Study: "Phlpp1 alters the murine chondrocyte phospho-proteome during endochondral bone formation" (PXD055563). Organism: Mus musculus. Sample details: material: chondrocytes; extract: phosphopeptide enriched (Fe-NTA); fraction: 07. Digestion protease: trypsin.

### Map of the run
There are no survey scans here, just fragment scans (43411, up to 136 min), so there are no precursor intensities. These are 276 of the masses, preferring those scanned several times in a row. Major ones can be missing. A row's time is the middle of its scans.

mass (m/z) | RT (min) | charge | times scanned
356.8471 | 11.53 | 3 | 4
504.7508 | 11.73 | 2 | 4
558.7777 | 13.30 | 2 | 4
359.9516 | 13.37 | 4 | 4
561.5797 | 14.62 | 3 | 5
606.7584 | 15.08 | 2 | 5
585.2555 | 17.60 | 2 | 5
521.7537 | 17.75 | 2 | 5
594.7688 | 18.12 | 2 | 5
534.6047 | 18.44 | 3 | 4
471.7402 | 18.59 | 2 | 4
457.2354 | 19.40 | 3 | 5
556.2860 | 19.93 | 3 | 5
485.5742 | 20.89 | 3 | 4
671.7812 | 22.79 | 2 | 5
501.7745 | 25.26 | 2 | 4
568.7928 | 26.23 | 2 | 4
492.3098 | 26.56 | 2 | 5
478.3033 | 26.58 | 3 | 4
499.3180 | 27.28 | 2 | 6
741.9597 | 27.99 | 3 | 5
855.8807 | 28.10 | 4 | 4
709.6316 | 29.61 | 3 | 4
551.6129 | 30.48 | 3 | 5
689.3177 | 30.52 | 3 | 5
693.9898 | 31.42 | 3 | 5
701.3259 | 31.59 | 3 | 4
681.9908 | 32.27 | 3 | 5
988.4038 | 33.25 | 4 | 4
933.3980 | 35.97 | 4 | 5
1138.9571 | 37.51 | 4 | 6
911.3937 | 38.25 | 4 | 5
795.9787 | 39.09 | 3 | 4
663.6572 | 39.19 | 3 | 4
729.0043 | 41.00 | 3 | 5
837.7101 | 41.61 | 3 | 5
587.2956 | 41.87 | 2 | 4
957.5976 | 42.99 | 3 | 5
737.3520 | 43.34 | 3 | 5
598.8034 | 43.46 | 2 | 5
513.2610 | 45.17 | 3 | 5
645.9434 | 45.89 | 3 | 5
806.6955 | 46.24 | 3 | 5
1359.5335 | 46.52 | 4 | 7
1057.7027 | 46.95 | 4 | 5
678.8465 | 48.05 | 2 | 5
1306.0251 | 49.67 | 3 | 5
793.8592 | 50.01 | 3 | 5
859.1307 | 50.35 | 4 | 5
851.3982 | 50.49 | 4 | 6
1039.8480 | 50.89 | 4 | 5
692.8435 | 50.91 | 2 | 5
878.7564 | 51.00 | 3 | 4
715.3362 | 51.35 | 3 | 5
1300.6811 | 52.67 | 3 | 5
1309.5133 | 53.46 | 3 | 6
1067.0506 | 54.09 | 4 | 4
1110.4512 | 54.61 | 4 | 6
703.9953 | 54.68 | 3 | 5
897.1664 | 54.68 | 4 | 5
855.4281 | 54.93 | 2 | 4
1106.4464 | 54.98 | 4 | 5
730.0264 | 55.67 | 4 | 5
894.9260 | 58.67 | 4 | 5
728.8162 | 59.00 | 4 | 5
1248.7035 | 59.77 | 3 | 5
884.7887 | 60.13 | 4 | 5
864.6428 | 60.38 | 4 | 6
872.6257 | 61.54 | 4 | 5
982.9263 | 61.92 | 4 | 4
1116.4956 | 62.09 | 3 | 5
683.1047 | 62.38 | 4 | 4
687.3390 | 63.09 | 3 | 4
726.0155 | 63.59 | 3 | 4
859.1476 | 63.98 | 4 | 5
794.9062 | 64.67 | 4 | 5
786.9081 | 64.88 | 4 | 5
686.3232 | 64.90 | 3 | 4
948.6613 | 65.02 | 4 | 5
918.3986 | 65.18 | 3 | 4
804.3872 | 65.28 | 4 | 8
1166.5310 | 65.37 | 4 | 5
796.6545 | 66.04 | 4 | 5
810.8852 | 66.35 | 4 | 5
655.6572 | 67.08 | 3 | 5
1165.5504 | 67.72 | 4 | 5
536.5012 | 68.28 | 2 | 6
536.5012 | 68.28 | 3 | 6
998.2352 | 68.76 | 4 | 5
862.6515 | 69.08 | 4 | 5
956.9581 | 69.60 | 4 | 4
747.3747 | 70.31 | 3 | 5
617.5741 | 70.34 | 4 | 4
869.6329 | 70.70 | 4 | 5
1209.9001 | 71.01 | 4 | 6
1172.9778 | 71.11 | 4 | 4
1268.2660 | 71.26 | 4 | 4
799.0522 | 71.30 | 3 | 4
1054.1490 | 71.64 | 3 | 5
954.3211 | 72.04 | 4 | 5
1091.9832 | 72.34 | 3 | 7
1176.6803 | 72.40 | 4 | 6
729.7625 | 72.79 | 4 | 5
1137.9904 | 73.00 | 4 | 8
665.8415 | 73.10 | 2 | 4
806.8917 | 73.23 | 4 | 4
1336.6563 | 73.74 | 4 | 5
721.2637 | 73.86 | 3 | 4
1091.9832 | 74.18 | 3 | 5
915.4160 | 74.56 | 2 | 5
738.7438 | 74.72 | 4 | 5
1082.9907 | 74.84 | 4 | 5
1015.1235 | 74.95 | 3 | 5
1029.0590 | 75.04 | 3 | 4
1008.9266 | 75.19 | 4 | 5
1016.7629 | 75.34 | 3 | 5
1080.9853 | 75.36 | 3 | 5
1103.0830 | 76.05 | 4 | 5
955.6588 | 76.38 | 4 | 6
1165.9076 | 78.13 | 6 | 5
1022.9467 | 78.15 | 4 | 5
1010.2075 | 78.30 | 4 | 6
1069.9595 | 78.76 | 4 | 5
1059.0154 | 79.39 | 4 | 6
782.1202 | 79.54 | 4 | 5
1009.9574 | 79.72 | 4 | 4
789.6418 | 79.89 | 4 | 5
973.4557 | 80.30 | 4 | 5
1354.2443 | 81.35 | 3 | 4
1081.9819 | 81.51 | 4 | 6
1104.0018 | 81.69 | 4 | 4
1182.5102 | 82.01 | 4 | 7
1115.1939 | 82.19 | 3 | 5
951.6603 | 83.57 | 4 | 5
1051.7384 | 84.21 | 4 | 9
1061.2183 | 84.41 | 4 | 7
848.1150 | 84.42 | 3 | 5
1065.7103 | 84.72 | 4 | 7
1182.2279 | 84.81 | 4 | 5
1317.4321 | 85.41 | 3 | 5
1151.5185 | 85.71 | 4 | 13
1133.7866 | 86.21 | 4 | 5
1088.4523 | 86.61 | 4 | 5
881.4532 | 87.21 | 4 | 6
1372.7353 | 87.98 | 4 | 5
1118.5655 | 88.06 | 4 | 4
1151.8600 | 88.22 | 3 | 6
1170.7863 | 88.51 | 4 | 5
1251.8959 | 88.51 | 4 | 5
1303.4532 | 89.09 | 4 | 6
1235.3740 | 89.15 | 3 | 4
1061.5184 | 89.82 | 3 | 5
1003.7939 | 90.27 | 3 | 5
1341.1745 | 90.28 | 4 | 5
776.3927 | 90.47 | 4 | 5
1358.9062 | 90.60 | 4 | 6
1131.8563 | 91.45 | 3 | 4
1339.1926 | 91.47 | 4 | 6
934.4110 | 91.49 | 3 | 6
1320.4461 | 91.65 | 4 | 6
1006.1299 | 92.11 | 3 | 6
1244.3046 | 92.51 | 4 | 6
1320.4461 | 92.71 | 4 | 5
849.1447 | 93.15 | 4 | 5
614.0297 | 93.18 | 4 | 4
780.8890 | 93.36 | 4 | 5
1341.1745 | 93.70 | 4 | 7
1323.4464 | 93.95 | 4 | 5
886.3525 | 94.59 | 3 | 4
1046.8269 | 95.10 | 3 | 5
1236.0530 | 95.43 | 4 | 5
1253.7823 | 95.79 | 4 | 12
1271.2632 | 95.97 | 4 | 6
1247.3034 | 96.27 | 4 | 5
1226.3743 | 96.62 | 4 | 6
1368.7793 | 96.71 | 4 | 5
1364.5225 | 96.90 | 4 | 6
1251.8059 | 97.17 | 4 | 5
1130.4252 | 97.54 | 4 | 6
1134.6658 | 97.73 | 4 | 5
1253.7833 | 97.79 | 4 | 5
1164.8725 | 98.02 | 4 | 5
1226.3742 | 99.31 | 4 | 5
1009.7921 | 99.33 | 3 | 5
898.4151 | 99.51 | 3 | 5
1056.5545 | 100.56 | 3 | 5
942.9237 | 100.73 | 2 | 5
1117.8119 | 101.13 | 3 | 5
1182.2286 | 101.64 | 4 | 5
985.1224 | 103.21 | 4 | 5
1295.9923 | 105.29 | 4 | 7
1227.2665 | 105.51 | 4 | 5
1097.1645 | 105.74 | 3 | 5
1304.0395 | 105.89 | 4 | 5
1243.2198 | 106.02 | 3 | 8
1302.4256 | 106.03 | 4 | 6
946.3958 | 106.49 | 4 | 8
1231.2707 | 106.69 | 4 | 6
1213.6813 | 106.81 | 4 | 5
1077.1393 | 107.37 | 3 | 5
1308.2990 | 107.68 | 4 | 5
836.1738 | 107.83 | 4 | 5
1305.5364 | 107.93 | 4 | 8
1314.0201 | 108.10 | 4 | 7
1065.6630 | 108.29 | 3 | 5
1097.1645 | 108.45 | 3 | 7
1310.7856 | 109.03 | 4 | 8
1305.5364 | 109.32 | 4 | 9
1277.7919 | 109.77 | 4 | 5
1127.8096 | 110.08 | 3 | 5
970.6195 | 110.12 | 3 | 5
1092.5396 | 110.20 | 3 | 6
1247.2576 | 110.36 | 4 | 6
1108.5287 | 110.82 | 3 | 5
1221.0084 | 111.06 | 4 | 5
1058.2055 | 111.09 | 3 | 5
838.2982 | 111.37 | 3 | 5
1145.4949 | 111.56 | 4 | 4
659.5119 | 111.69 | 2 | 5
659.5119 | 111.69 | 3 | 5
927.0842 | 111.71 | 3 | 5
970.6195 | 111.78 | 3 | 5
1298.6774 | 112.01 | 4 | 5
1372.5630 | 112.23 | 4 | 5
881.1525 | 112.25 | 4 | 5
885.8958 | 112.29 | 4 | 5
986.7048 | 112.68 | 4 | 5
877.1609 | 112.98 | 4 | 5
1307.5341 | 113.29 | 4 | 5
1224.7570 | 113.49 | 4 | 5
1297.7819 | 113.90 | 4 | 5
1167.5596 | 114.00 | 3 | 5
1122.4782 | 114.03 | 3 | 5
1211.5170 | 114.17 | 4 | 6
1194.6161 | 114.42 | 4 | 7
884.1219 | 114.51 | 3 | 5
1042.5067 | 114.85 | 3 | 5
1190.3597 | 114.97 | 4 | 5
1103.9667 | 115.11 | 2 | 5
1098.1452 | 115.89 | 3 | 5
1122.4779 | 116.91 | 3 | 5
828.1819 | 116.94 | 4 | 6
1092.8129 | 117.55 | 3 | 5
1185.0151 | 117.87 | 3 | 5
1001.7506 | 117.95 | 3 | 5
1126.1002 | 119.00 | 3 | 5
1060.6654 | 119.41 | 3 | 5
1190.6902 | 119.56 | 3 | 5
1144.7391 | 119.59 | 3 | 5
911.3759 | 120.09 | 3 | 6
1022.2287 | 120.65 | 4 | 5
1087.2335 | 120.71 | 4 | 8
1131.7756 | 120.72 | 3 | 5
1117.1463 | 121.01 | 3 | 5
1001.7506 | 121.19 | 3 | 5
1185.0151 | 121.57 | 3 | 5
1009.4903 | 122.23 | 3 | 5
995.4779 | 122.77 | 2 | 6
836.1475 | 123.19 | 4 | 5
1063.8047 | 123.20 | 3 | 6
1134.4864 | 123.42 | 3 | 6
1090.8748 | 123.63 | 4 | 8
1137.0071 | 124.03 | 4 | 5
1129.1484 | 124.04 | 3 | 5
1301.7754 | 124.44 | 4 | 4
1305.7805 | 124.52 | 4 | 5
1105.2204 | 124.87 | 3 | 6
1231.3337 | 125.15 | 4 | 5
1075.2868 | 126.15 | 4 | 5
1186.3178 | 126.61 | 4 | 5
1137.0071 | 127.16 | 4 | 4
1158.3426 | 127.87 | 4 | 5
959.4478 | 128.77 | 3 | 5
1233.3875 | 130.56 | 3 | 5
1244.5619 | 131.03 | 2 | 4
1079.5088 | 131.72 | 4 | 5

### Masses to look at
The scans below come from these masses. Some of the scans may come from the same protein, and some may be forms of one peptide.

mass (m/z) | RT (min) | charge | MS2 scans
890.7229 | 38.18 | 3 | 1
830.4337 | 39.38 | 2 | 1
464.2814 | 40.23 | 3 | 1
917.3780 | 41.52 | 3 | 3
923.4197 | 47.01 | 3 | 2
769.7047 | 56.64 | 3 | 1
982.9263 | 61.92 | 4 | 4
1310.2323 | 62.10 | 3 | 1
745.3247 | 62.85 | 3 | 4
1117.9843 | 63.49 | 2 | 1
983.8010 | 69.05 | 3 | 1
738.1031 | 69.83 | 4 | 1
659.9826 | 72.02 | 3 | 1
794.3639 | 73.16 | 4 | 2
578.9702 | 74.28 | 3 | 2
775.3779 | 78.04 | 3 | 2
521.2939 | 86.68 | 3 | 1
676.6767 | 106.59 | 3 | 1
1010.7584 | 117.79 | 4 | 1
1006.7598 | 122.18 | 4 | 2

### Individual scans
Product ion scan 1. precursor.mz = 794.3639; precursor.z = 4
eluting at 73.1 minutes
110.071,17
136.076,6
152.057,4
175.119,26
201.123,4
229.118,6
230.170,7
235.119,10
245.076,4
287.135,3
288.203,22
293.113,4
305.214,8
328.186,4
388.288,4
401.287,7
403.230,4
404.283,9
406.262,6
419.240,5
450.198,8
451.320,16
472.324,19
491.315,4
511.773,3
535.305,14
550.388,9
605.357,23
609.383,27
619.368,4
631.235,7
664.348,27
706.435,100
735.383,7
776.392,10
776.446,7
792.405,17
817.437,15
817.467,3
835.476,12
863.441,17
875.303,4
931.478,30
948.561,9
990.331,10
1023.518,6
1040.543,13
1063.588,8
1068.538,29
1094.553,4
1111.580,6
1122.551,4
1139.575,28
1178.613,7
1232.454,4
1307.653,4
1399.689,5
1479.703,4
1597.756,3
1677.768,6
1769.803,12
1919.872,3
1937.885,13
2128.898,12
Ion assignments: 175.119 -> y1 | 288.203 -> y2 | 401.287 -> y3 | 472.324 -> y4 | 609.383 -> y5 | 706.435 -> y6 | 835.476 -> y7 | 948.561 -> y8 | 1063.588 -> y9 | 1178.613 -> y10 | 1307.653 -> y11 | 1479.703 -> y13 | 404.283 -> b1 | 491.315 -> b2 | 605.357 -> b3 | 817.437 -> b5 | 931.478 -> b6 | 1068.538 -> b7 | 1139.575 -> b8 | 1399.689 -> b10 | 817.467 -> y7-H2O | 1677.768 -> y15-H3PO4 | 1937.885 -> y17-H3PO4 | 1122.551 -> b8-NH3 | 1597.756 -> b12-H3PO4 | 1769.803 -> b14-H3PO4 | 2128.898 -> b17-H3PO4 | 1040.543 -> a7 | 1111.580 -> a8 | 201.123 -> internal-DL-CO | 229.118 -> internal-DL | 235.119 -> internal-PH | 245.076 -> internal-DE | 419.240 -> internal-PHAI | 110.071 -> immonium H | 136.076 -> immonium Y | 305.214 -> whole tag
Leading candidate: (tmtpro)-VSNPDNHAPYS(ph)EGDEDDLEPHAIIR
Match confidence: confident
Source protein: Mitogen-activated protein kinase kinase kinase kinase 5 (Map4k5, Q8BPM2)

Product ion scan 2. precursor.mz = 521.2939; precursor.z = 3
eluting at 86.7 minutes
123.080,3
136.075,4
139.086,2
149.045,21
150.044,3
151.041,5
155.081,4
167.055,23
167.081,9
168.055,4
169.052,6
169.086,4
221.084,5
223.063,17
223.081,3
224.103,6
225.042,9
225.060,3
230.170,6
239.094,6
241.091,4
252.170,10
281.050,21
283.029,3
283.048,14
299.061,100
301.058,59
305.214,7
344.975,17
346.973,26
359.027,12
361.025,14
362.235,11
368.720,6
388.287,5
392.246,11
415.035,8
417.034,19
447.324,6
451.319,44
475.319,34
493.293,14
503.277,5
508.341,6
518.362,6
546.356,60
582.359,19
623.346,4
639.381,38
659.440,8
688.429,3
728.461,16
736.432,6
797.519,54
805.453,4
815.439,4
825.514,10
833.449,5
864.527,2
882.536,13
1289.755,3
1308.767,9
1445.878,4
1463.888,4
Ion assignments: 451.319 -> y1 | 582.359 -> y2 | 639.381 -> y3 | 736.432 -> y4 | 368.720 -> y4++ | 362.235 -> b1 | 475.319 -> b2 | 546.356 -> b3 | 659.440 -> b4 | 805.453 -> y5-H3PO4 | 728.461 -> b5-H3PO4 | 825.514 -> b6-H3PO4 | 882.536 -> b7-H3PO4 | 447.324 -> a2 | 518.362 -> a3 | 305.214 -> whole tag
Leading candidate: (tmtpro)-GLAIS(ph)PGMK(tmtpro)
Match confidence: confident
Source protein: non-specific serine/threonine protein kinase (Mapkapk2, A0A4P3APB9)

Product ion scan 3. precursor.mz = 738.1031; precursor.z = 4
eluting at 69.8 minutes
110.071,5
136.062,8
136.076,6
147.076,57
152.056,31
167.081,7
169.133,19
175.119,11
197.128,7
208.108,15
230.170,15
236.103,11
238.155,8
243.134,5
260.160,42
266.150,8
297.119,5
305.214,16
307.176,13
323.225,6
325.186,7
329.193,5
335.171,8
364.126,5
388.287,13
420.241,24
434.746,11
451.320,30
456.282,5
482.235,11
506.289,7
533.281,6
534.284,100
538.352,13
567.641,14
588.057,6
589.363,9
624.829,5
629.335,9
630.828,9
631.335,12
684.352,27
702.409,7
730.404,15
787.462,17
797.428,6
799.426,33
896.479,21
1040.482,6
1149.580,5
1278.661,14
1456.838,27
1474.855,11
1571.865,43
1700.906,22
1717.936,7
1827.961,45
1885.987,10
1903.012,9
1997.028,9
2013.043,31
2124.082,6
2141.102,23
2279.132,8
Ion assignments: 147.076 -> y1 | 260.160 -> y2 | 456.282 -> y4 | 420.241 -> b1 | 534.284 -> b2 | 631.335 -> b3 | 730.404 -> b4 | 243.134 -> y2-NH3 | 799.426 -> b5-H3PO4 | 896.479 -> b6-H3PO4 | 1456.838 -> b8-H3PO4 | 1571.865 -> b9-H3PO4 | 1700.906 -> b10-H3PO4 | 1885.987 -> b12-H3PO4 | 506.289 -> a2 | 702.409 -> a4 | 169.133 -> internal-PV-CO | 197.128 -> internal-PV | 364.126 -> internal-PVS(ph) | 305.214 -> whole tag
Leading candidate: (tmtpro)-DNPVS(ph)PQK(tmtpro)DEQGQQSS(ph)PVLQ
Match confidence: likely
Not ruled out: (tmtpro)-DNPVS(ph)PQK(tmtpro)DEQGQQS(ph)SPVLQ - unlikely
Too few site-determining ions to place the modification firmly.
Source protein: tRNA methyltransferase 10 homolog A (Trmt10a, A0A0R4J205)

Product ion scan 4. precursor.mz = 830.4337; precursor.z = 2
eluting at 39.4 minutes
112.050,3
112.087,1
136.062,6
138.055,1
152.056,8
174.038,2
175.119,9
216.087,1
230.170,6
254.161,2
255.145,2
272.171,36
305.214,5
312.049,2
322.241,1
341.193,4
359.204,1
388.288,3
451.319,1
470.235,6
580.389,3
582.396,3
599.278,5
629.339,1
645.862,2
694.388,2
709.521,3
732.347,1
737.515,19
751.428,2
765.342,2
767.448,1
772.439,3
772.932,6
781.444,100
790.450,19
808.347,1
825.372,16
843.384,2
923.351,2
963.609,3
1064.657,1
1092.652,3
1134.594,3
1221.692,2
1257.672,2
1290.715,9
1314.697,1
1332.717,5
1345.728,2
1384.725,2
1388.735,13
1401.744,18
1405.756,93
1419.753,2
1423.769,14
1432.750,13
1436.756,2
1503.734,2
Ion assignments: 175.119 -> y1 | 272.171 -> y2 | 923.351 -> y7 | 737.515 -> b1 | 963.609 -> b3 | 1092.652 -> b4 | 1221.692 -> b5 | 254.161 -> y2-H2O | 255.145 -> y2-NH3 | 341.193 -> y3-H3PO4 | 470.235 -> y4-H3PO4 | 599.278 -> y5-H3PO4 | 825.372 -> y7-H3PO4 | 1290.715 -> b6-H3PO4 | 645.862 -> b6-H3PO4++ | 694.388 -> b7-H3PO4++ | 709.521 -> a1 | 1064.657 -> a4 | 781.444 -> precursor-H3PO4++ | 112.087 -> immonium R-NH3 | 305.214 -> whole tag
Leading candidate: (tmtpro)-K(tmtpro)PEEES(ph)PR
Match confidence: confident
Source protein: Nuclear autoantigenic sperm protein (Nasp, Q99MD9)

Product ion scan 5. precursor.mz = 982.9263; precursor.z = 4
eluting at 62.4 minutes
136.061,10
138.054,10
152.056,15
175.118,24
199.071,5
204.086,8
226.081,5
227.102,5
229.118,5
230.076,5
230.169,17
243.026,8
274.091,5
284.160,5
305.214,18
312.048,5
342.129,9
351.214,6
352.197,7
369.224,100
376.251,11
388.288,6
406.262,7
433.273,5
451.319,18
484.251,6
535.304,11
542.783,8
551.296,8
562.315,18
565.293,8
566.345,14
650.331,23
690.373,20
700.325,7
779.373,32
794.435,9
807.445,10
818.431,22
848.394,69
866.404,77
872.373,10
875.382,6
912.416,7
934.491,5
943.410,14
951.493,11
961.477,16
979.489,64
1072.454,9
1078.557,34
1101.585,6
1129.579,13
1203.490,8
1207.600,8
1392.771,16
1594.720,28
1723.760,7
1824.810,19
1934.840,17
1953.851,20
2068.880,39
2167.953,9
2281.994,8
Ion assignments: 451.319 -> y1 | 566.345 -> y2 | 406.262 -> b1 | 535.304 -> b2 | 650.331 -> b3 | 779.373 -> b4 | 866.404 -> b5 | 979.489 -> b6 | 1078.557 -> b7 | 1207.600 -> b8 | 912.416 -> y13-H3PO4++ | 848.394 -> b5-H2O | 961.477 -> b6-H2O | 951.493 -> a6 | 305.214 -> whole tag
Leading candidate: (tmtpro)-TEDESLVENNDNVDETEGS(ph)EEEDRENDK(tmtpro)
Match confidence: possible
Not ruled out: (tmtpro)-TEDESLVENNDNVDET(ph)EGSEEEDRENDK(tmtpro) - possible
Too few site-determining ions to place the modification firmly.
Source protein: a variant or close relative of Nuclear autoantigenic sperm protein (Nasp, Q99MD9)

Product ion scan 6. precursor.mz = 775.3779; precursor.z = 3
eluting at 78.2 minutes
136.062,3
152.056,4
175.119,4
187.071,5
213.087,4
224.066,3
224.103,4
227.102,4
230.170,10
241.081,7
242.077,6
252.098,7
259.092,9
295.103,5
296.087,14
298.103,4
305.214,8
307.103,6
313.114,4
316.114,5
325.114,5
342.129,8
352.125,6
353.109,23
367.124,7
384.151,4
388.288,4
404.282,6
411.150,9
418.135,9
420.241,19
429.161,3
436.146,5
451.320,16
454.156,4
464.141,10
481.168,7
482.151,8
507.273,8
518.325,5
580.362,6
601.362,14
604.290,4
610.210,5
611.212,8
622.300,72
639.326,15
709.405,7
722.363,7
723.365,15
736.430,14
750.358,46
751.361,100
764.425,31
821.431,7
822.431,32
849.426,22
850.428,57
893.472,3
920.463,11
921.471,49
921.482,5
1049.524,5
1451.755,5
Ion assignments: 451.320 -> y1 | 580.362 -> y2 | 709.405 -> y3 | 921.482 -> y5 | 404.282 -> b1 | 518.325 -> b2 | 601.362 -> b3-H3PO4 | 764.425 -> b4-H3PO4 | 305.214 -> whole tag
Leading candidate: (tmtpro)-VNT(ph)YPEDSLPDEEK(tmtpro)
Match confidence: likely
Source protein: Mitogen-activated protein kinase kinase kinase kinase 5 (Map4k5, Q8BPM2), if the peptide is right

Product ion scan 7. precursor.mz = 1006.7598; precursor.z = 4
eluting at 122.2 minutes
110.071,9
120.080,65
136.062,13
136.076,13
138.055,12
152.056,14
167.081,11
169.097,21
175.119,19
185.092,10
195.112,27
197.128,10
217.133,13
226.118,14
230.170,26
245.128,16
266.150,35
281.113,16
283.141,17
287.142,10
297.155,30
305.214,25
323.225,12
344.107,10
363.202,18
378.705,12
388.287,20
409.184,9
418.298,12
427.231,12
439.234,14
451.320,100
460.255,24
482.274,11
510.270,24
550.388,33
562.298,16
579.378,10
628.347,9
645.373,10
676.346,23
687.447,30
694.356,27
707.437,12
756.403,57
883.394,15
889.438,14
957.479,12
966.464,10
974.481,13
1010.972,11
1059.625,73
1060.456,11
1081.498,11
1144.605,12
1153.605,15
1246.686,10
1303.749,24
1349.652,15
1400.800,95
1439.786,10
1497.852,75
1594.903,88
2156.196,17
Ion assignments: 451.320 -> y1 | 550.388 -> y2 | 687.447 -> y3 | 1059.625 -> y6 | 1303.749 -> y8 | 1400.800 -> y9 | 1497.852 -> y10 | 1594.903 -> y11 | 2156.196 -> y17 | 287.142 -> b2 | 883.394 -> b9-H3PO4 | 167.081 -> internal-PS-H2O | 169.097 -> internal-PA | 185.092 -> internal-PS | 195.112 -> internal-PP | 217.133 -> internal-PF-CO | 226.118 -> internal-QP | 245.128 -> internal-PF | 266.150 -> internal-PPA | 283.141 -> internal-PGQ | 297.155 -> internal-PAQ | 363.202 -> internal-PPAP | 439.234 -> internal-PPPF | 460.255 -> internal-PPPPA | 510.270 -> internal-PPAPF | 562.298 -> internal-PPAPAQ | 110.071 -> immonium H | 120.080 -> immonium F | 305.214 -> whole tag
Leading candidate: (ac)-MLSGS(ph)PGQTPPAPFPSPPPPAPAQPPPPFPQFHVK(tmtpro)
Match confidence: possible
Not ruled out: (ac)-MLSGSPGQT(ph)PPAPFPSPPPPAPAQPPPPFPQFHVK(tmtpro) - unlikely; (ac)-MLSGSPGQTPPAPFPS(ph)PPPPAPAQPPPPFPQFHVK(tmtpro) - unlikely; (ac)-MLS(ph)GSPGQTPPAPFPSPPPPAPAQPPPPFPQFHVK(tmtpro) - unlikely
Too few site-determining ions to place the modification firmly.
Source protein: non-specific serine/threonine protein kinase (Mapkapk2, A0A4P3APB9)

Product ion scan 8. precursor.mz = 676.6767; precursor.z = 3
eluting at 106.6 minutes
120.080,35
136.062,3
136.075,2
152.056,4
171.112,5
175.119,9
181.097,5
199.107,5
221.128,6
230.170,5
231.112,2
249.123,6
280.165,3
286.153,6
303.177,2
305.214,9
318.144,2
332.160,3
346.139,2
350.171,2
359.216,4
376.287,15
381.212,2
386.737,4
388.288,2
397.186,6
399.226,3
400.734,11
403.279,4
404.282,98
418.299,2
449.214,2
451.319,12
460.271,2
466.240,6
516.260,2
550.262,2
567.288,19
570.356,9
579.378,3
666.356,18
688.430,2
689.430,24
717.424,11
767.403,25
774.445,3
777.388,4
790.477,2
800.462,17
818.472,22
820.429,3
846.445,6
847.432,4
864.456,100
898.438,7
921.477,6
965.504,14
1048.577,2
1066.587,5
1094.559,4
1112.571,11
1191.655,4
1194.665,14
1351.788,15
Ion assignments: 175.119 -> y1 | 303.177 -> y2 | 466.240 -> y3 | 567.288 -> y4 | 666.356 -> y5 | 767.403 -> y6 | 864.456 -> y7 | 965.504 -> y8 | 1112.571 -> y9 | 404.282 -> b1 | 286.153 -> y2-NH3 | 449.214 -> y3-NH3 | 550.262 -> y4-NH3 | 846.445 -> y7-H2O | 847.432 -> y7-NH3 | 1094.559 -> y9-H2O | 570.356 -> b3-H3PO4 | 717.424 -> b4-H3PO4 | 818.472 -> b5-H3PO4 | 898.438 -> b5-H2O | 1066.587 -> b7-H3PO4 | 376.287 -> a1 | 171.112 -> internal-TP-CO | 181.097 -> internal-TP-H2O | 199.107 -> internal-TP | 221.128 -> internal-FT-CO | 231.112 -> internal-FT-H2O | 249.123 -> internal-FT | 332.160 -> internal-TFT-H2O | 350.171 -> internal-TFT | 399.226 -> internal-TPTV | 120.080 -> immonium F | 136.075 -> immonium Y | 305.214 -> whole tag
Leading candidate: (tmtpro)-VPS(ph)FTFTPTVTYQR
Match confidence: confident
Source protein: Roundabout homolog 1 (Robo1, O89026)

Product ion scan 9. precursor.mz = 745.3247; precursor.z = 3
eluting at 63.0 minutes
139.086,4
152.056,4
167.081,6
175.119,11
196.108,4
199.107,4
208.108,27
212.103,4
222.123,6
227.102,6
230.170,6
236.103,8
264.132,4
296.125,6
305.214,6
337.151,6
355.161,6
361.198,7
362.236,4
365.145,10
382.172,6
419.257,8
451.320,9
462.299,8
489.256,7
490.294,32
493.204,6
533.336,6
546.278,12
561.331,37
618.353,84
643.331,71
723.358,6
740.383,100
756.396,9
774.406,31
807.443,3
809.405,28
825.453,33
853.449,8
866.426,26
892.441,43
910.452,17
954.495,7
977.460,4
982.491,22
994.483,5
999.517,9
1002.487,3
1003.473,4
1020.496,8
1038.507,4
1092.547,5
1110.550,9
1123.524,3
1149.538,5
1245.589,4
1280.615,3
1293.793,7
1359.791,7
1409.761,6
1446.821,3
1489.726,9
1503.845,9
Ion assignments: 175.119 -> y1 | 361.198 -> y2 | 489.256 -> y4 | 546.278 -> y5 | 643.331 -> y6 | 740.383 -> y7 | 362.236 -> b1 | 419.257 -> b2 | 490.294 -> b3 | 561.331 -> b4 | 618.353 -> b5 | 208.108 -> y3-NH3++ | 723.358 -> y7-NH3 | 809.405 -> y8-H3PO4 | 910.452 -> y9-H3PO4 | 1038.507 -> y10-H3PO4 | 774.406 -> b7-H3PO4 | 462.299 -> a3 | 533.336 -> a4 | 199.107 -> internal-PE-CO | 212.103 -> internal-PGG | 227.102 -> internal-PE | 337.151 -> internal-PEQ-H2O | 355.161 -> internal-PEQ | 305.214 -> whole tag
Leading candidate: (tmtpro)-GGAAGSS(ph)PEQTS(ph)PPGGAWR
Match confidence: likely
Not ruled out: (tmtpro)-GGAAGS(ph)SPEQTS(ph)PPGGAWR - unlikely
Too few site-determining ions to place the modification firmly.
Source protein: non-specific serine/threonine protein kinase (Mapkapk2, A0A4P3APB9)

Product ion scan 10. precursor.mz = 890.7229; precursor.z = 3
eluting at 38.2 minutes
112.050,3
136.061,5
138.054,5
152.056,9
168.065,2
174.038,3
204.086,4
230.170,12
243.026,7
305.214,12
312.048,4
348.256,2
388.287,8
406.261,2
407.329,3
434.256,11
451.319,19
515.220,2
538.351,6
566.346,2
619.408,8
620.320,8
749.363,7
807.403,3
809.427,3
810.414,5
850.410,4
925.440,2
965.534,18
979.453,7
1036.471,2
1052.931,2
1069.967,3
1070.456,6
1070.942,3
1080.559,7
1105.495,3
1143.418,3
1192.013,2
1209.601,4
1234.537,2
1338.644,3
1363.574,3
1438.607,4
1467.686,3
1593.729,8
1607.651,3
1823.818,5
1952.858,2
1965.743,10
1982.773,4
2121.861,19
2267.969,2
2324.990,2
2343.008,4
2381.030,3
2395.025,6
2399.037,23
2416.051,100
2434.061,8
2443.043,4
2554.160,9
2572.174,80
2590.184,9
Ion assignments: 451.319 -> y1 | 566.346 -> y2 | 809.427 -> y4 | 965.534 -> y5 | 1080.559 -> y6 | 1209.601 -> y7 | 1338.644 -> y8 | 1467.686 -> y9 | 434.256 -> b1 | 620.320 -> b3 | 749.363 -> b4 | 850.410 -> b5 | 979.453 -> b6 | 1036.471 -> b7 | 1593.729 -> y11-H3PO4 | 1823.818 -> y13-H3PO4 | 1952.858 -> y14-H3PO4 | 1069.967 -> y16-H3PO4++ | 1105.495 -> b8-H3PO4 | 1234.537 -> b9-H3PO4 | 1363.574 -> b10-H3PO4 | 1607.651 -> b12-H3PO4 | 2121.861 -> b16-H3PO4 | 406.261 -> a1 | 515.220 -> internal-DREN | 305.214 -> whole tag
Leading candidate: (tmtpro)-EGEETEGS(ph)EEEDRENDK(tmtpro)
Match confidence: confident
Source protein: Nuclear autoantigenic sperm protein (Nasp, Q99MD9)

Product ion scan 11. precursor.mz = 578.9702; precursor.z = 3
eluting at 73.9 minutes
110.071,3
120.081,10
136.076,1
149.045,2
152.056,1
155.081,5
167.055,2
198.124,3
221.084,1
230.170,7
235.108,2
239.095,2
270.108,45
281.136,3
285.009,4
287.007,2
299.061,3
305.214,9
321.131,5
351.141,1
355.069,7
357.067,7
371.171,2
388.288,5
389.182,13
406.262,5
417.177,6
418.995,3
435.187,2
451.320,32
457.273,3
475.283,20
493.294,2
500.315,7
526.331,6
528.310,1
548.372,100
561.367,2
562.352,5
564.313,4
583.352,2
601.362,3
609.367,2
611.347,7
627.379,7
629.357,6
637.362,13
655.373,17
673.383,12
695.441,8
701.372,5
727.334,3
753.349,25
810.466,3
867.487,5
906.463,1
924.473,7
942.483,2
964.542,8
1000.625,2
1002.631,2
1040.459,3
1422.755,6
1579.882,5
Ion assignments: 451.320 -> y1 | 548.372 -> y2 | 695.441 -> y3 | 810.466 -> y4 | 867.487 -> y5 | 964.542 -> y6 | 406.262 -> b1 | 1040.459 -> b7 | 475.283 -> b2-H3PO4 | 673.383 -> b4-H3PO4 | 753.349 -> b4-H2O | 942.483 -> b7-H3PO4 | 155.081 -> internal-PG | 270.108 -> internal-PGD | 417.177 -> internal-PGDF | 120.081 -> immonium F | 305.214 -> whole tag
Leading candidate: (tmtpro)-TS(ph)PTPGDFPK(tmtpro)
Match confidence: possible
Not ruled out: (tmtpro)-TSPT(ph)PGDFPK(tmtpro) - unlikely
Too few site-determining ions to place the modification firmly.
Source protein: TBC1 domain family member 2B (Tbc1d2b, Q3U0J8)

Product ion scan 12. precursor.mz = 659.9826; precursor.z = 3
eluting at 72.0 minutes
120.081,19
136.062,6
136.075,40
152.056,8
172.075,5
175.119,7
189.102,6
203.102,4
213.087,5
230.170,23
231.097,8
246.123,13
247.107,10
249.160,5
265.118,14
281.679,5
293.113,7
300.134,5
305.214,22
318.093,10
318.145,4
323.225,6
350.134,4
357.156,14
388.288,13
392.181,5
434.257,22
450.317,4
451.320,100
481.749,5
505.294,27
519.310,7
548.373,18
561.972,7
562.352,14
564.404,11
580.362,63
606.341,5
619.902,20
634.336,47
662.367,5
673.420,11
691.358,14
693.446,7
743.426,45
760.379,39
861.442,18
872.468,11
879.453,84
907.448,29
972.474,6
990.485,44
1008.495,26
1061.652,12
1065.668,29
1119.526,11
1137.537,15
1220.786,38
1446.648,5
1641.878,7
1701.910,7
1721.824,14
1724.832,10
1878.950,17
Ion assignments: 451.320 -> y1 | 580.362 -> y2 | 743.426 -> y3 | 872.468 -> y4 | 434.257 -> b1 | 505.294 -> b2 | 634.336 -> b3 | 691.358 -> b4 | 562.352 -> y2-H2O | 281.679 -> y2-H2O++ | 760.379 -> b5-H3PO4 | 907.448 -> b6-H3PO4 | 1008.495 -> b7-H3PO4 | 1137.537 -> b8-H3PO4 | 606.341 -> a3 | 203.102 -> internal-TE-CO | 213.087 -> internal-TE-H2O | 231.097 -> internal-TE | 265.118 -> internal-EY-CO | 293.113 -> internal-EY | 120.081 -> immonium F | 136.075 -> immonium Y | 305.214 -> whole tag
Leading candidate: (tmtpro)-EAEGS(ph)FTEYEK(tmtpro)
Match confidence: probable
Not ruled out: (tmtpro)-EAEGSFT(ph)EYEK(tmtpro) - unlikely
Too few site-determining ions to place the modification firmly.
Source protein: Nuclear autoantigenic sperm protein (Nasp, Q99MD9)

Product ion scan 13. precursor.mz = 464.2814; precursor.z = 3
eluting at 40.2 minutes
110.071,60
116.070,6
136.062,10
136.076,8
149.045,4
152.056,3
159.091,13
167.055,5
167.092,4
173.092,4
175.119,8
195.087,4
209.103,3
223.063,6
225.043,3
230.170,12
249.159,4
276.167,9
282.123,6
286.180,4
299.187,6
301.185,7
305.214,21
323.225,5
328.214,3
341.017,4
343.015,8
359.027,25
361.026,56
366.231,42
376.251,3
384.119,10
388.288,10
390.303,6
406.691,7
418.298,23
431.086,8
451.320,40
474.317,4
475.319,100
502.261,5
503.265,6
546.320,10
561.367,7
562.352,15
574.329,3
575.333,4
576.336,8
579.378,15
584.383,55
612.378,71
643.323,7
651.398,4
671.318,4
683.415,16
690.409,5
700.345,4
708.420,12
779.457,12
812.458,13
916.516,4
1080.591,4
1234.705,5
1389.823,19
Ion assignments: 451.320 -> y1 | 579.378 -> y2 | 708.420 -> y3 | 779.457 -> y4 | 916.516 -> y5 | 418.298 -> b1 | 475.319 -> b2 | 612.378 -> b3 | 683.415 -> b4 | 812.458 -> b5 | 561.367 -> y2-H2O | 562.352 -> y2-NH3 | 690.409 -> y3-H2O | 390.303 -> a1 | 584.383 -> a3 | 167.092 -> internal-GH-CO | 195.087 -> internal-GH | 209.103 -> internal-HA | 110.071 -> immonium H | 305.214 -> whole tag
Leading candidate: (tmtpro)-LGHAEQK(tmtpro)
Match confidence: confident
Source protein: Protein RCC2 (Rcc2, Q8BK67)

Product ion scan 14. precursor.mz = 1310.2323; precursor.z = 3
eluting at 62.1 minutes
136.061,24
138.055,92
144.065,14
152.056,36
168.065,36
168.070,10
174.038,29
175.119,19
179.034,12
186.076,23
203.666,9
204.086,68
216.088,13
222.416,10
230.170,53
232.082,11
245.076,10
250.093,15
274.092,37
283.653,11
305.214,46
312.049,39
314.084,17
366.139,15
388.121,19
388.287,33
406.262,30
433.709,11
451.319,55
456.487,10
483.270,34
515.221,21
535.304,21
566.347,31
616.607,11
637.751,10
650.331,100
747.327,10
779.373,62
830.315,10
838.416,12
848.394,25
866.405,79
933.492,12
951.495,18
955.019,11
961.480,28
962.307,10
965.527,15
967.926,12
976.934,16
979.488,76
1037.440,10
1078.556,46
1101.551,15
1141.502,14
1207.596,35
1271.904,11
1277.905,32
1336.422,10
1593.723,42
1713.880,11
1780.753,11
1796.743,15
Ion assignments: 451.319 -> y1 | 566.347 -> y2 | 965.527 -> y5 | 483.270 -> y5++ | 406.262 -> b1 | 535.304 -> b2 | 650.331 -> b3 | 779.373 -> b4 | 866.405 -> b5 | 979.488 -> b6 | 1078.556 -> b7 | 1207.596 -> b8 | 1593.723 -> y11-H3PO4 | 976.934 -> y14-H3PO4++ | 848.394 -> b5-H2O | 961.480 -> b6-H2O | 838.416 -> a5 | 951.495 -> a6 | 245.076 -> internal-ED | 515.221 -> internal-DREN | 305.214 -> whole tag
Leading candidate: (tmtpro)-TEDESLVENNDNVDETEGS(ph)EEEDRENDK(tmtpro)
Match confidence: likely
Not ruled out: (tmtpro)-TEDESLVENNDNVDET(ph)EGSEEEDRENDK(tmtpro) - unlikely
Too few site-determining ions to place the modification firmly.
Source protein: a variant or close relative of Nuclear autoantigenic sperm protein (Nasp, Q99MD9)

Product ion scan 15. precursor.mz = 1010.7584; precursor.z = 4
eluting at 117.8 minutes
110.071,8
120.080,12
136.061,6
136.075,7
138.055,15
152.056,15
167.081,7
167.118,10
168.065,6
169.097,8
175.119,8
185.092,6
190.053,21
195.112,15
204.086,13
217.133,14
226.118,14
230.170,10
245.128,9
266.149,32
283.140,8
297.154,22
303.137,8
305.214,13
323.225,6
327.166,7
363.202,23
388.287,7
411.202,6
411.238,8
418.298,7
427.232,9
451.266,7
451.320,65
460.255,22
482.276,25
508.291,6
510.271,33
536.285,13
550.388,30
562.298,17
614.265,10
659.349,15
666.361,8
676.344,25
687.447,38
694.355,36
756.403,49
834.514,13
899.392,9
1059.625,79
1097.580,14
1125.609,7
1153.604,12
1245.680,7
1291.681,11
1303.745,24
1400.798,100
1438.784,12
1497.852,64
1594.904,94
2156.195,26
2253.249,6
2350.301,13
Ion assignments: 451.320 -> y1 | 550.388 -> y2 | 687.447 -> y3 | 834.514 -> y4 | 1059.625 -> y6 | 1303.745 -> y8 | 1400.798 -> y9 | 1497.852 -> y10 | 1594.904 -> y11 | 2156.195 -> y17 | 2253.249 -> y18 | 2350.301 -> y19 | 190.053 -> b1 | 303.137 -> b2 | 899.392 -> b9-H3PO4 | 167.081 -> internal-PS-H2O | 167.118 -> internal-PP-CO | 169.097 -> internal-PA | 185.092 -> internal-PS | 195.112 -> internal-PP | 217.133 -> internal-PF-CO | 226.118 -> internal-QP | 245.128 -> internal-PF | 266.149 -> internal-PPA | 283.140 -> internal-PGQ | 297.154 -> internal-PAQ | 327.166 -> internal-QTP | 363.202 -> internal-PPAP | 460.255 -> internal-PPPPA | 510.271 -> internal-PPAPF | 536.285 -> internal-PPPPF | 562.298 -> internal-PPAPAQ | 110.071 -> immonium H | 120.080 -> immonium F | 305.214 -> whole tag
Leading candidate: (ac)-M(ox)LSGS(ph)PGQTPPAPFPSPPPPAPAQPPPPFPQFHVK(tmtpro)
Match confidence: possible
Not ruled out: (ac)-M(ox)LSGSPGQT(ph)PPAPFPSPPPPAPAQPPPPFPQFHVK(tmtpro) - unlikely; (ac)-M(ox)LSGSPGQTPPAPFPS(ph)PPPPAPAQPPPPFPQFHVK(tmtpro) - unlikely; (ac)-M(ox)LS(ph)GSPGQTPPAPFPSPPPPAPAQPPPPFPQFHVK(tmtpro) - unlikely
Too few site-determining ions to place the modification firmly.
Source protein: non-specific serine/threonine protein kinase (Mapkapk2, A0A4P3APB9)

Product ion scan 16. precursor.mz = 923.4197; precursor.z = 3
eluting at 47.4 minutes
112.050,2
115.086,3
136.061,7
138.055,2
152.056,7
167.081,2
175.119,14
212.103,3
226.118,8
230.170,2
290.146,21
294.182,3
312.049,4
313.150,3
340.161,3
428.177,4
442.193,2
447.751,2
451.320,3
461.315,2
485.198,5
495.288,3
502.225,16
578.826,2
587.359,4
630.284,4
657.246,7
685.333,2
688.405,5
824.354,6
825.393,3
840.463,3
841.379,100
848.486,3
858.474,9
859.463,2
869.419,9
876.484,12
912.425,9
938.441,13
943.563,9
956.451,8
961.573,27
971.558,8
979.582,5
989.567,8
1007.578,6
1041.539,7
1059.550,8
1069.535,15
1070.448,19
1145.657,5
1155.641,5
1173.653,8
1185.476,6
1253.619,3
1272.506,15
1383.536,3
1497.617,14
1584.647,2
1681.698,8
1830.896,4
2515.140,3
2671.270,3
Ion assignments: 175.119 -> y1 | 290.146 -> y2 | 502.225 -> y4 | 630.284 -> y5 | 841.379 -> y7 | 1070.448 -> y10 | 1185.476 -> y11 | 1272.506 -> y12 | 1497.617 -> y14 | 1584.647 -> y15 | 1681.698 -> y16 | 461.315 -> b1 | 685.333 -> b3 | 485.198 -> y4-NH3 | 824.354 -> y7-NH3 | 1383.536 -> y13-NH3 | 587.359 -> b3-H3PO4 | 294.182 -> b3-H3PO4++ | 688.405 -> b4-H3PO4 | 869.419 -> b5-H2O | 876.484 -> b6-H3PO4 | 956.451 -> b6-H2O | 989.567 -> b7-H3PO4 | 1069.535 -> b7-H2O | 495.288 -> b7-H3PO4++ | 1173.653 -> b9-H3PO4 | 1253.619 -> b9-H2O | 212.103 -> internal-PN | 226.118 -> internal-PQ | 313.150 -> internal-SPQ | 340.161 -> internal-PNQ | 428.177 -> internal-PQSD
Leading candidate: (tmtpro)-RGS(ph)TTSIPSPQSDGGDPNQPDDR
Match confidence: confident
Source protein: Nucleotidyltransferase MB21D2 (Mb21d2, Q8C525)

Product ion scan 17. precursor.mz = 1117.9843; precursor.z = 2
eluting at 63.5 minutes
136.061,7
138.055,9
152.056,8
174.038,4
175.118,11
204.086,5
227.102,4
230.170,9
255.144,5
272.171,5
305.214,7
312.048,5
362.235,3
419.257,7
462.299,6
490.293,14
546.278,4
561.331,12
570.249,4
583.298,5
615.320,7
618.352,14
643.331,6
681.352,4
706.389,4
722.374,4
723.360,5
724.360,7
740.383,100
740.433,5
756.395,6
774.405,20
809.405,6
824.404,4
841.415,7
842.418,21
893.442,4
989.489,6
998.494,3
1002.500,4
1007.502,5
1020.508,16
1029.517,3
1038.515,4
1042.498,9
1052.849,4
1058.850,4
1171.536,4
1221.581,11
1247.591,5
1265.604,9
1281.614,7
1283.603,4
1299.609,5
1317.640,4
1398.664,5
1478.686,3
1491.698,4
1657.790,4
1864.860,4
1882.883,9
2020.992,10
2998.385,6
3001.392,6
Ion assignments: 175.118 -> y1 | 546.278 -> y5 | 643.331 -> y6 | 740.383 -> y7 | 362.235 -> b1 | 419.257 -> b2 | 490.293 -> b3 | 561.331 -> b4 | 618.352 -> b5 | 723.360 -> y7-NH3 | 809.405 -> y8-H3PO4 | 1038.515 -> y10-H3PO4 | 774.405 -> b7-H3PO4 | 462.299 -> a3 | 227.102 -> internal-PE | 305.214 -> whole tag | 724.360 -> y7-NH3 isotope
Leading candidate: (tmtpro)-GGAAGSS(ph)PEQTS(ph)PPGGAWR with an M+1 precursor
Match confidence: likely
Not ruled out: (tmtpro)-GGAAGS(ph)SPEQTS(ph)PPGGAWR with an M+1 precursor - unlikely
Too few site-determining ions to place the modification firmly.
Source protein: non-specific serine/threonine protein kinase (Mapkapk2, A0A4P3APB9)

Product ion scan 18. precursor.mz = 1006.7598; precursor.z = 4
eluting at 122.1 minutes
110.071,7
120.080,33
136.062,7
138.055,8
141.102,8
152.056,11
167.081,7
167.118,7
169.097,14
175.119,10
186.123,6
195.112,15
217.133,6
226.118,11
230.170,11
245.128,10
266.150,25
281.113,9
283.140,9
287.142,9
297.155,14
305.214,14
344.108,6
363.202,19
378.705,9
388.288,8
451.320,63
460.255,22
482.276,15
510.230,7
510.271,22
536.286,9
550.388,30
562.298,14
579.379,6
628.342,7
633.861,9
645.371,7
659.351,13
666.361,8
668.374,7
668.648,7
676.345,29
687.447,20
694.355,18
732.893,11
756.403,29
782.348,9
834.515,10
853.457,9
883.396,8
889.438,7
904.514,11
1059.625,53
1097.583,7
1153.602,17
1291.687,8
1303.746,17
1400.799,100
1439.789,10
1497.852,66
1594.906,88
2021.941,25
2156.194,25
Ion assignments: 451.320 -> y1 | 550.388 -> y2 | 687.447 -> y3 | 834.515 -> y4 | 1059.625 -> y6 | 1303.746 -> y8 | 1400.799 -> y9 | 1497.852 -> y10 | 1594.906 -> y11 | 2156.194 -> y17 | 287.142 -> b2 | 782.348 -> b8-H3PO4 | 883.396 -> b9-H3PO4 | 141.102 -> internal-PA-CO | 167.118 -> internal-PP-CO | 169.097 -> internal-PA | 195.112 -> internal-PP | 217.133 -> internal-PF-CO | 226.118 -> internal-QP | 245.128 -> internal-PF | 266.150 -> internal-PPA | 283.140 -> internal-PGQ | 297.155 -> internal-PAQ | 363.202 -> internal-PPAP | 460.255 -> internal-PPPPA | 510.271 -> internal-PPAPF | 536.286 -> internal-PPPPF | 562.298 -> internal-PPAPAQ | 110.071 -> immonium H | 120.080 -> immonium F | 305.214 -> whole tag
Leading candidate: (ac)-MLSGS(ph)PGQTPPAPFPSPPPPAPAQPPPPFPQFHVK(tmtpro)
Match confidence: possible
Not ruled out: (ac)-MLSGSPGQTPPAPFPS(ph)PPPPAPAQPPPPFPQFHVK(tmtpro) - unlikely; (ac)-MLSGSPGQT(ph)PPAPFPSPPPPAPAQPPPPFPQFHVK(tmtpro) - unlikely; (ac)-MLS(ph)GSPGQTPPAPFPSPPPPAPAQPPPPFPQFHVK(tmtpro) - unlikely
Too few site-determining ions to place the modification firmly.
Source protein: non-specific serine/threonine protein kinase (Mapkapk2, A0A4P3APB9)

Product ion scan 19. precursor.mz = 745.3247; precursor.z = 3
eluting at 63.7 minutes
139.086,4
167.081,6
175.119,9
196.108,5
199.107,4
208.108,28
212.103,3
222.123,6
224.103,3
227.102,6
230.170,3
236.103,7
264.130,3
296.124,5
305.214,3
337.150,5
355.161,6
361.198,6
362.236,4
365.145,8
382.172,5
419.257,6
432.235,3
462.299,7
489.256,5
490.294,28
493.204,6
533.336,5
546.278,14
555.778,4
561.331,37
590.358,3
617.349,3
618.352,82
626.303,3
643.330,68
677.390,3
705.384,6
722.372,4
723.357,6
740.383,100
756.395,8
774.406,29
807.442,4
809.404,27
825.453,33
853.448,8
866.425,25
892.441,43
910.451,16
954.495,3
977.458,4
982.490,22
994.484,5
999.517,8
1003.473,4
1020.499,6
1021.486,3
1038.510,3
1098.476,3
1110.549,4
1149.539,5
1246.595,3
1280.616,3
Ion assignments: 175.119 -> y1 | 361.198 -> y2 | 432.235 -> y3 | 489.256 -> y4 | 546.278 -> y5 | 643.330 -> y6 | 740.383 -> y7 | 362.236 -> b1 | 419.257 -> b2 | 490.294 -> b3 | 561.331 -> b4 | 618.352 -> b5 | 705.384 -> b6 | 1098.476 -> b9 | 208.108 -> y3-NH3++ | 626.303 -> y6-NH3 | 723.357 -> y7-NH3 | 809.404 -> y8-H3PO4 | 910.451 -> y9-H3PO4 | 1038.510 -> y10-H3PO4 | 774.406 -> b7-H3PO4 | 462.299 -> a3 | 533.336 -> a4 | 590.358 -> a5 | 677.390 -> a6 | 199.107 -> internal-PE-CO | 212.103 -> internal-PGG | 227.102 -> internal-PE | 337.150 -> internal-PEQ-H2O | 355.161 -> internal-PEQ | 305.214 -> whole tag
Leading candidate: (tmtpro)-GGAAGSS(ph)PEQTS(ph)PPGGAWR
Match confidence: confident
Source protein: non-specific serine/threonine protein kinase (Mapkapk2, A0A4P3APB9)

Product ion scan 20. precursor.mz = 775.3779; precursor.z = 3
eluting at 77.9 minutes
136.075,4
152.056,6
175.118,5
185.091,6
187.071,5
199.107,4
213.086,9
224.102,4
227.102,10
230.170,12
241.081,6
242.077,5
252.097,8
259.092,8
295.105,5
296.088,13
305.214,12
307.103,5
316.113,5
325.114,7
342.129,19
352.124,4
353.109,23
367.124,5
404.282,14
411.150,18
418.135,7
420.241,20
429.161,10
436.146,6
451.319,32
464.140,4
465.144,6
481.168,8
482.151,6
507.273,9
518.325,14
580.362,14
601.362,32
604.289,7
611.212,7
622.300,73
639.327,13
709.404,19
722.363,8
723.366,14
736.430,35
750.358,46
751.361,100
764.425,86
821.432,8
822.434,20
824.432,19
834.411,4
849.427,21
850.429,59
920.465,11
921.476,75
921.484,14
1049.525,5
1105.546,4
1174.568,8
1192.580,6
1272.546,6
Ion assignments: 451.319 -> y1 | 580.362 -> y2 | 709.404 -> y3 | 824.432 -> y4 | 921.484 -> y5 | 404.282 -> b1 | 518.325 -> b2 | 601.362 -> b3-H3PO4 | 764.425 -> b4-H3PO4 | 1105.546 -> b7-H3PO4 | 1192.580 -> b8-H3PO4 | 1272.546 -> b8-H2O | 342.129 -> internal-PED | 429.161 -> internal-PEDS | 136.075 -> immonium Y | 305.214 -> whole tag
Leading candidate: (tmtpro)-VNT(ph)YPEDSLPDEEK(tmtpro)
Match confidence: confident
Source protein: Mitogen-activated protein kinase kinase kinase kinase 5 (Map4k5, Q8BPM2)

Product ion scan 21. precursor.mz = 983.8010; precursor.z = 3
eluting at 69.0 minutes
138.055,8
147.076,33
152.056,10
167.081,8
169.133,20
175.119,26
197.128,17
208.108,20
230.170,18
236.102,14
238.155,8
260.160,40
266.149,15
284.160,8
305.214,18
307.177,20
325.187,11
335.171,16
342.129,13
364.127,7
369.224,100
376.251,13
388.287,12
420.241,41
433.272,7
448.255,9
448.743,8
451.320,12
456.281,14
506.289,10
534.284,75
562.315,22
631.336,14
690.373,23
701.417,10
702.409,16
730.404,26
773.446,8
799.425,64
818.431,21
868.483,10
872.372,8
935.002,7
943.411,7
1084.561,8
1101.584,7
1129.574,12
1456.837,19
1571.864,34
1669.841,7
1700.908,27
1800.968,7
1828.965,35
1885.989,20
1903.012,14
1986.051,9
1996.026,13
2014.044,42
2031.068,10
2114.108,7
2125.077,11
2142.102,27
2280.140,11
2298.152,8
Ion assignments: 147.076 -> y1 | 260.160 -> y2 | 456.281 -> y4 | 420.241 -> b1 | 534.284 -> b2 | 631.336 -> b3 | 730.404 -> b4 | 1669.841 -> b9 | 799.425 -> b5-H3PO4 | 1456.837 -> b8-H3PO4 | 1571.864 -> b9-H3PO4 | 1700.908 -> b10-H3PO4 | 1828.965 -> b11-H3PO4 | 1885.989 -> b12-H3PO4 | 2014.044 -> b13-H3PO4 | 2142.102 -> b14-H3PO4 | 506.289 -> a2 | 702.409 -> a4 | 169.133 -> internal-PV-CO | 197.128 -> internal-PV | 364.127 -> internal-PVS(ph) | 773.446 -> internal-PQK(tmtpro)D | 305.214 -> whole tag
Leading candidate: (tmtpro)-DNPVS(ph)PQK(tmtpro)DEQGQQSS(ph)PVLQ
Match confidence: likely
Not ruled out: (tmtpro)-DNPVS(ph)PQK(tmtpro)DEQGQQS(ph)SPVLQ - unlikely
Too few site-determining ions to place the modification firmly.
Source protein: tRNA methyltransferase 10 homolog A (Trmt10a, A0A0R4J205)

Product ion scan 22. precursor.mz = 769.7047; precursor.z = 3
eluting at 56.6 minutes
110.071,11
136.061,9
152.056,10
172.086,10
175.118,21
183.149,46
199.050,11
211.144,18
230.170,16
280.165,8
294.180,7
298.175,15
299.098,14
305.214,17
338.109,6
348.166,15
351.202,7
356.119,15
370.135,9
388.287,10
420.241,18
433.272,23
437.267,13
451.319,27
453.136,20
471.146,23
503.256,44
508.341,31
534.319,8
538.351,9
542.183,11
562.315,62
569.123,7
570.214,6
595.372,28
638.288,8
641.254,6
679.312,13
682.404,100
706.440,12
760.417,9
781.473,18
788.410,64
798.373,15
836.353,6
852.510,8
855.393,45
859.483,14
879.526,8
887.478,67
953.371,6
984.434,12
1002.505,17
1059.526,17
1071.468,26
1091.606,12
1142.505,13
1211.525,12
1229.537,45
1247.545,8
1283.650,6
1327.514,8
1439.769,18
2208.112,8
Ion assignments: 451.319 -> y1 | 508.341 -> y2 | 595.372 -> y3 | 682.404 -> y4 | 781.473 -> y5 | 852.510 -> y6 | 433.272 -> b1 | 562.315 -> b2 | 788.410 -> b4 | 887.478 -> b5 | 1002.505 -> b6 | 1059.526 -> b7 | 534.319 -> a2 | 760.417 -> a4 | 859.483 -> a5 | 305.214 -> whole tag
Leading candidate: (tmtpro)-QEPEVN(deam)GGS(ph)GDAVSSGK(tmtpro)
Match confidence: probable
Source protein: Nuclear autoantigenic sperm protein (Nasp, Q99MD9)

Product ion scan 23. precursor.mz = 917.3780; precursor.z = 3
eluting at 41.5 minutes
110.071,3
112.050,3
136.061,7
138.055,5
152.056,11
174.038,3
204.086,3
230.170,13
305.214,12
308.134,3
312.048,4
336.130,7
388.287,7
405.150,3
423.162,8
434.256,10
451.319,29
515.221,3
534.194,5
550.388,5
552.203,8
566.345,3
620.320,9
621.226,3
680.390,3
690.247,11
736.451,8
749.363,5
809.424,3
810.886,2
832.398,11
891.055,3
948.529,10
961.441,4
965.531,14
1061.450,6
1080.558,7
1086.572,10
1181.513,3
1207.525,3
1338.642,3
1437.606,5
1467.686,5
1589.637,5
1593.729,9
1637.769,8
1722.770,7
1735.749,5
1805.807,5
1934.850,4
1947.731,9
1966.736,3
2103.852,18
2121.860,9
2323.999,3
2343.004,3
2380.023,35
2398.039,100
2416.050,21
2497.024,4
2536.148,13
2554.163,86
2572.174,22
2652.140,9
Relative to scan 10, the neutral mass is about 79.97 Da heavier. Recurring here: that scan's b4, y1, y2, y4, y5, y6, y8 and y9.
Ion assignments: 451.319 -> y1 | 566.345 -> y2 | 680.390 -> y3 | 809.424 -> y4 | 965.531 -> y5 | 1080.558 -> y6 | 1338.642 -> y8 | 1467.686 -> y9 | 434.256 -> b1 | 620.320 -> b3 | 749.363 -> b4 | 1593.729 -> y11-H3PO4 | 1722.770 -> y12-H3PO4 | 832.398 -> b5-H3PO4 | 961.441 -> b6-H3PO4 | 305.214 -> whole tag
Leading candidate: (tmtpro)-EGEET(ph)EGS(ph)EEEDRENDK(tmtpro)
Match confidence: confident
Source protein: Nuclear autoantigenic sperm protein (Nasp, Q99MD9)

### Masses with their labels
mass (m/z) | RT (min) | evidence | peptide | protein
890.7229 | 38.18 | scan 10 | (tmtpro)-EGEETEGS(ph)EEEDRENDK(tmtpro) | Nasp
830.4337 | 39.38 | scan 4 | (tmtpro)-K(tmtpro)PEEES(ph)PR | Nasp
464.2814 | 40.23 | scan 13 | (tmtpro)-LGHAEQK(tmtpro) | Rcc2
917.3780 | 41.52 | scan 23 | (tmtpro)-EGEET(ph)EGS(ph)EEEDRENDK(tmtpro) | Nasp
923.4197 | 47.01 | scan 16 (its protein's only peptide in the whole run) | (tmtpro)-RGS(ph)TTSIPSPQSDGGDPNQPDDR | Mb21d2 (rests on one peptide)
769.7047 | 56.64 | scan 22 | (tmtpro)-QEPEVN(deam)GGS(ph)GDAVSSGK(tmtpro) | Nasp
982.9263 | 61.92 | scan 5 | (tmtpro)-TEDESLVENNDNVDETEGS(ph)EEEDRENDK(tmtpro) (site uncertain) | a variant or close relative of Nasp
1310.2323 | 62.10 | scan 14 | (tmtpro)-TEDESLVENNDNVDETEGS(ph)EEEDRENDK(tmtpro) (site uncertain) | a variant or close relative of Nasp
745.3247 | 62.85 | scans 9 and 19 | (tmtpro)-GGAAGSS(ph)PEQTS(ph)PPGGAWR | Mapkapk2
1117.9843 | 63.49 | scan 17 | (tmtpro)-GGAAGSS(ph)PEQTS(ph)PPGGAWR with an M+1 precursor (site uncertain) | Mapkapk2
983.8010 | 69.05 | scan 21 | (tmtpro)-DNPVS(ph)PQK(tmtpro)DEQGQQSS(ph)PVLQ (site uncertain) | Trmt10a
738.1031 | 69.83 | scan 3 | (tmtpro)-DNPVS(ph)PQK(tmtpro)DEQGQQSS(ph)PVLQ (site uncertain) | Trmt10a
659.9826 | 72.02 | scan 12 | (tmtpro)-EAEGS(ph)FTEYEK(tmtpro) (site uncertain) | Nasp
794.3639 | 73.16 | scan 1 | (tmtpro)-VSNPDNHAPYS(ph)EGDEDDLEPHAIIR | Map4k5
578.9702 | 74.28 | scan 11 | (tmtpro)-TS(ph)PTPGDFPK(tmtpro) (site uncertain) | Tbc1d2b
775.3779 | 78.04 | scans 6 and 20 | (tmtpro)-VNT(ph)YPEDSLPDEEK(tmtpro) | Map4k5
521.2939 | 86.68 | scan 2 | (tmtpro)-GLAIS(ph)PGMK(tmtpro) | Mapkapk2
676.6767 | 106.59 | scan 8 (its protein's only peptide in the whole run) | (tmtpro)-VPS(ph)FTFTPTVTYQR | Robo1 (rests on one peptide)
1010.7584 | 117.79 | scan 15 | (ac)-M(ox)LSGS(ph)PGQTPPAPFPSPPPPAPAQPPPPFPQFHVK(tmtpro) (site uncertain) | Mapkapk2
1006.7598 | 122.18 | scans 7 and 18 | (ac)-MLSGS(ph)PGQTPPAPFPSPPPPAPAQPPPPFPQFHVK(tmtpro) (site uncertain) | Mapkapk2

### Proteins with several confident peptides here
- Scans 1 and 20: 2 peptides of Mitogen-activated protein kinase kinase kinase kinase 5 (Map4k5, Q8BPM2). These scans cover residues 294-318 and 398-411 of its 847 residues. Scan 6 may belong here too.
- Scans 2, 7, 9, 15, 17, 18 and 19: 3 peptides of non-specific serine/threonine protein kinase (Mapkapk2, A0A4P3APB9). These scans cover residues 6-24, 48-82 and 301-309 of its 433 residues.
- Scans 4, 5, 10, 12, 14, 22 and 23: 5 peptides of Nuclear autoantigenic sperm protein (Nasp, Q99MD9) or of its close relatives.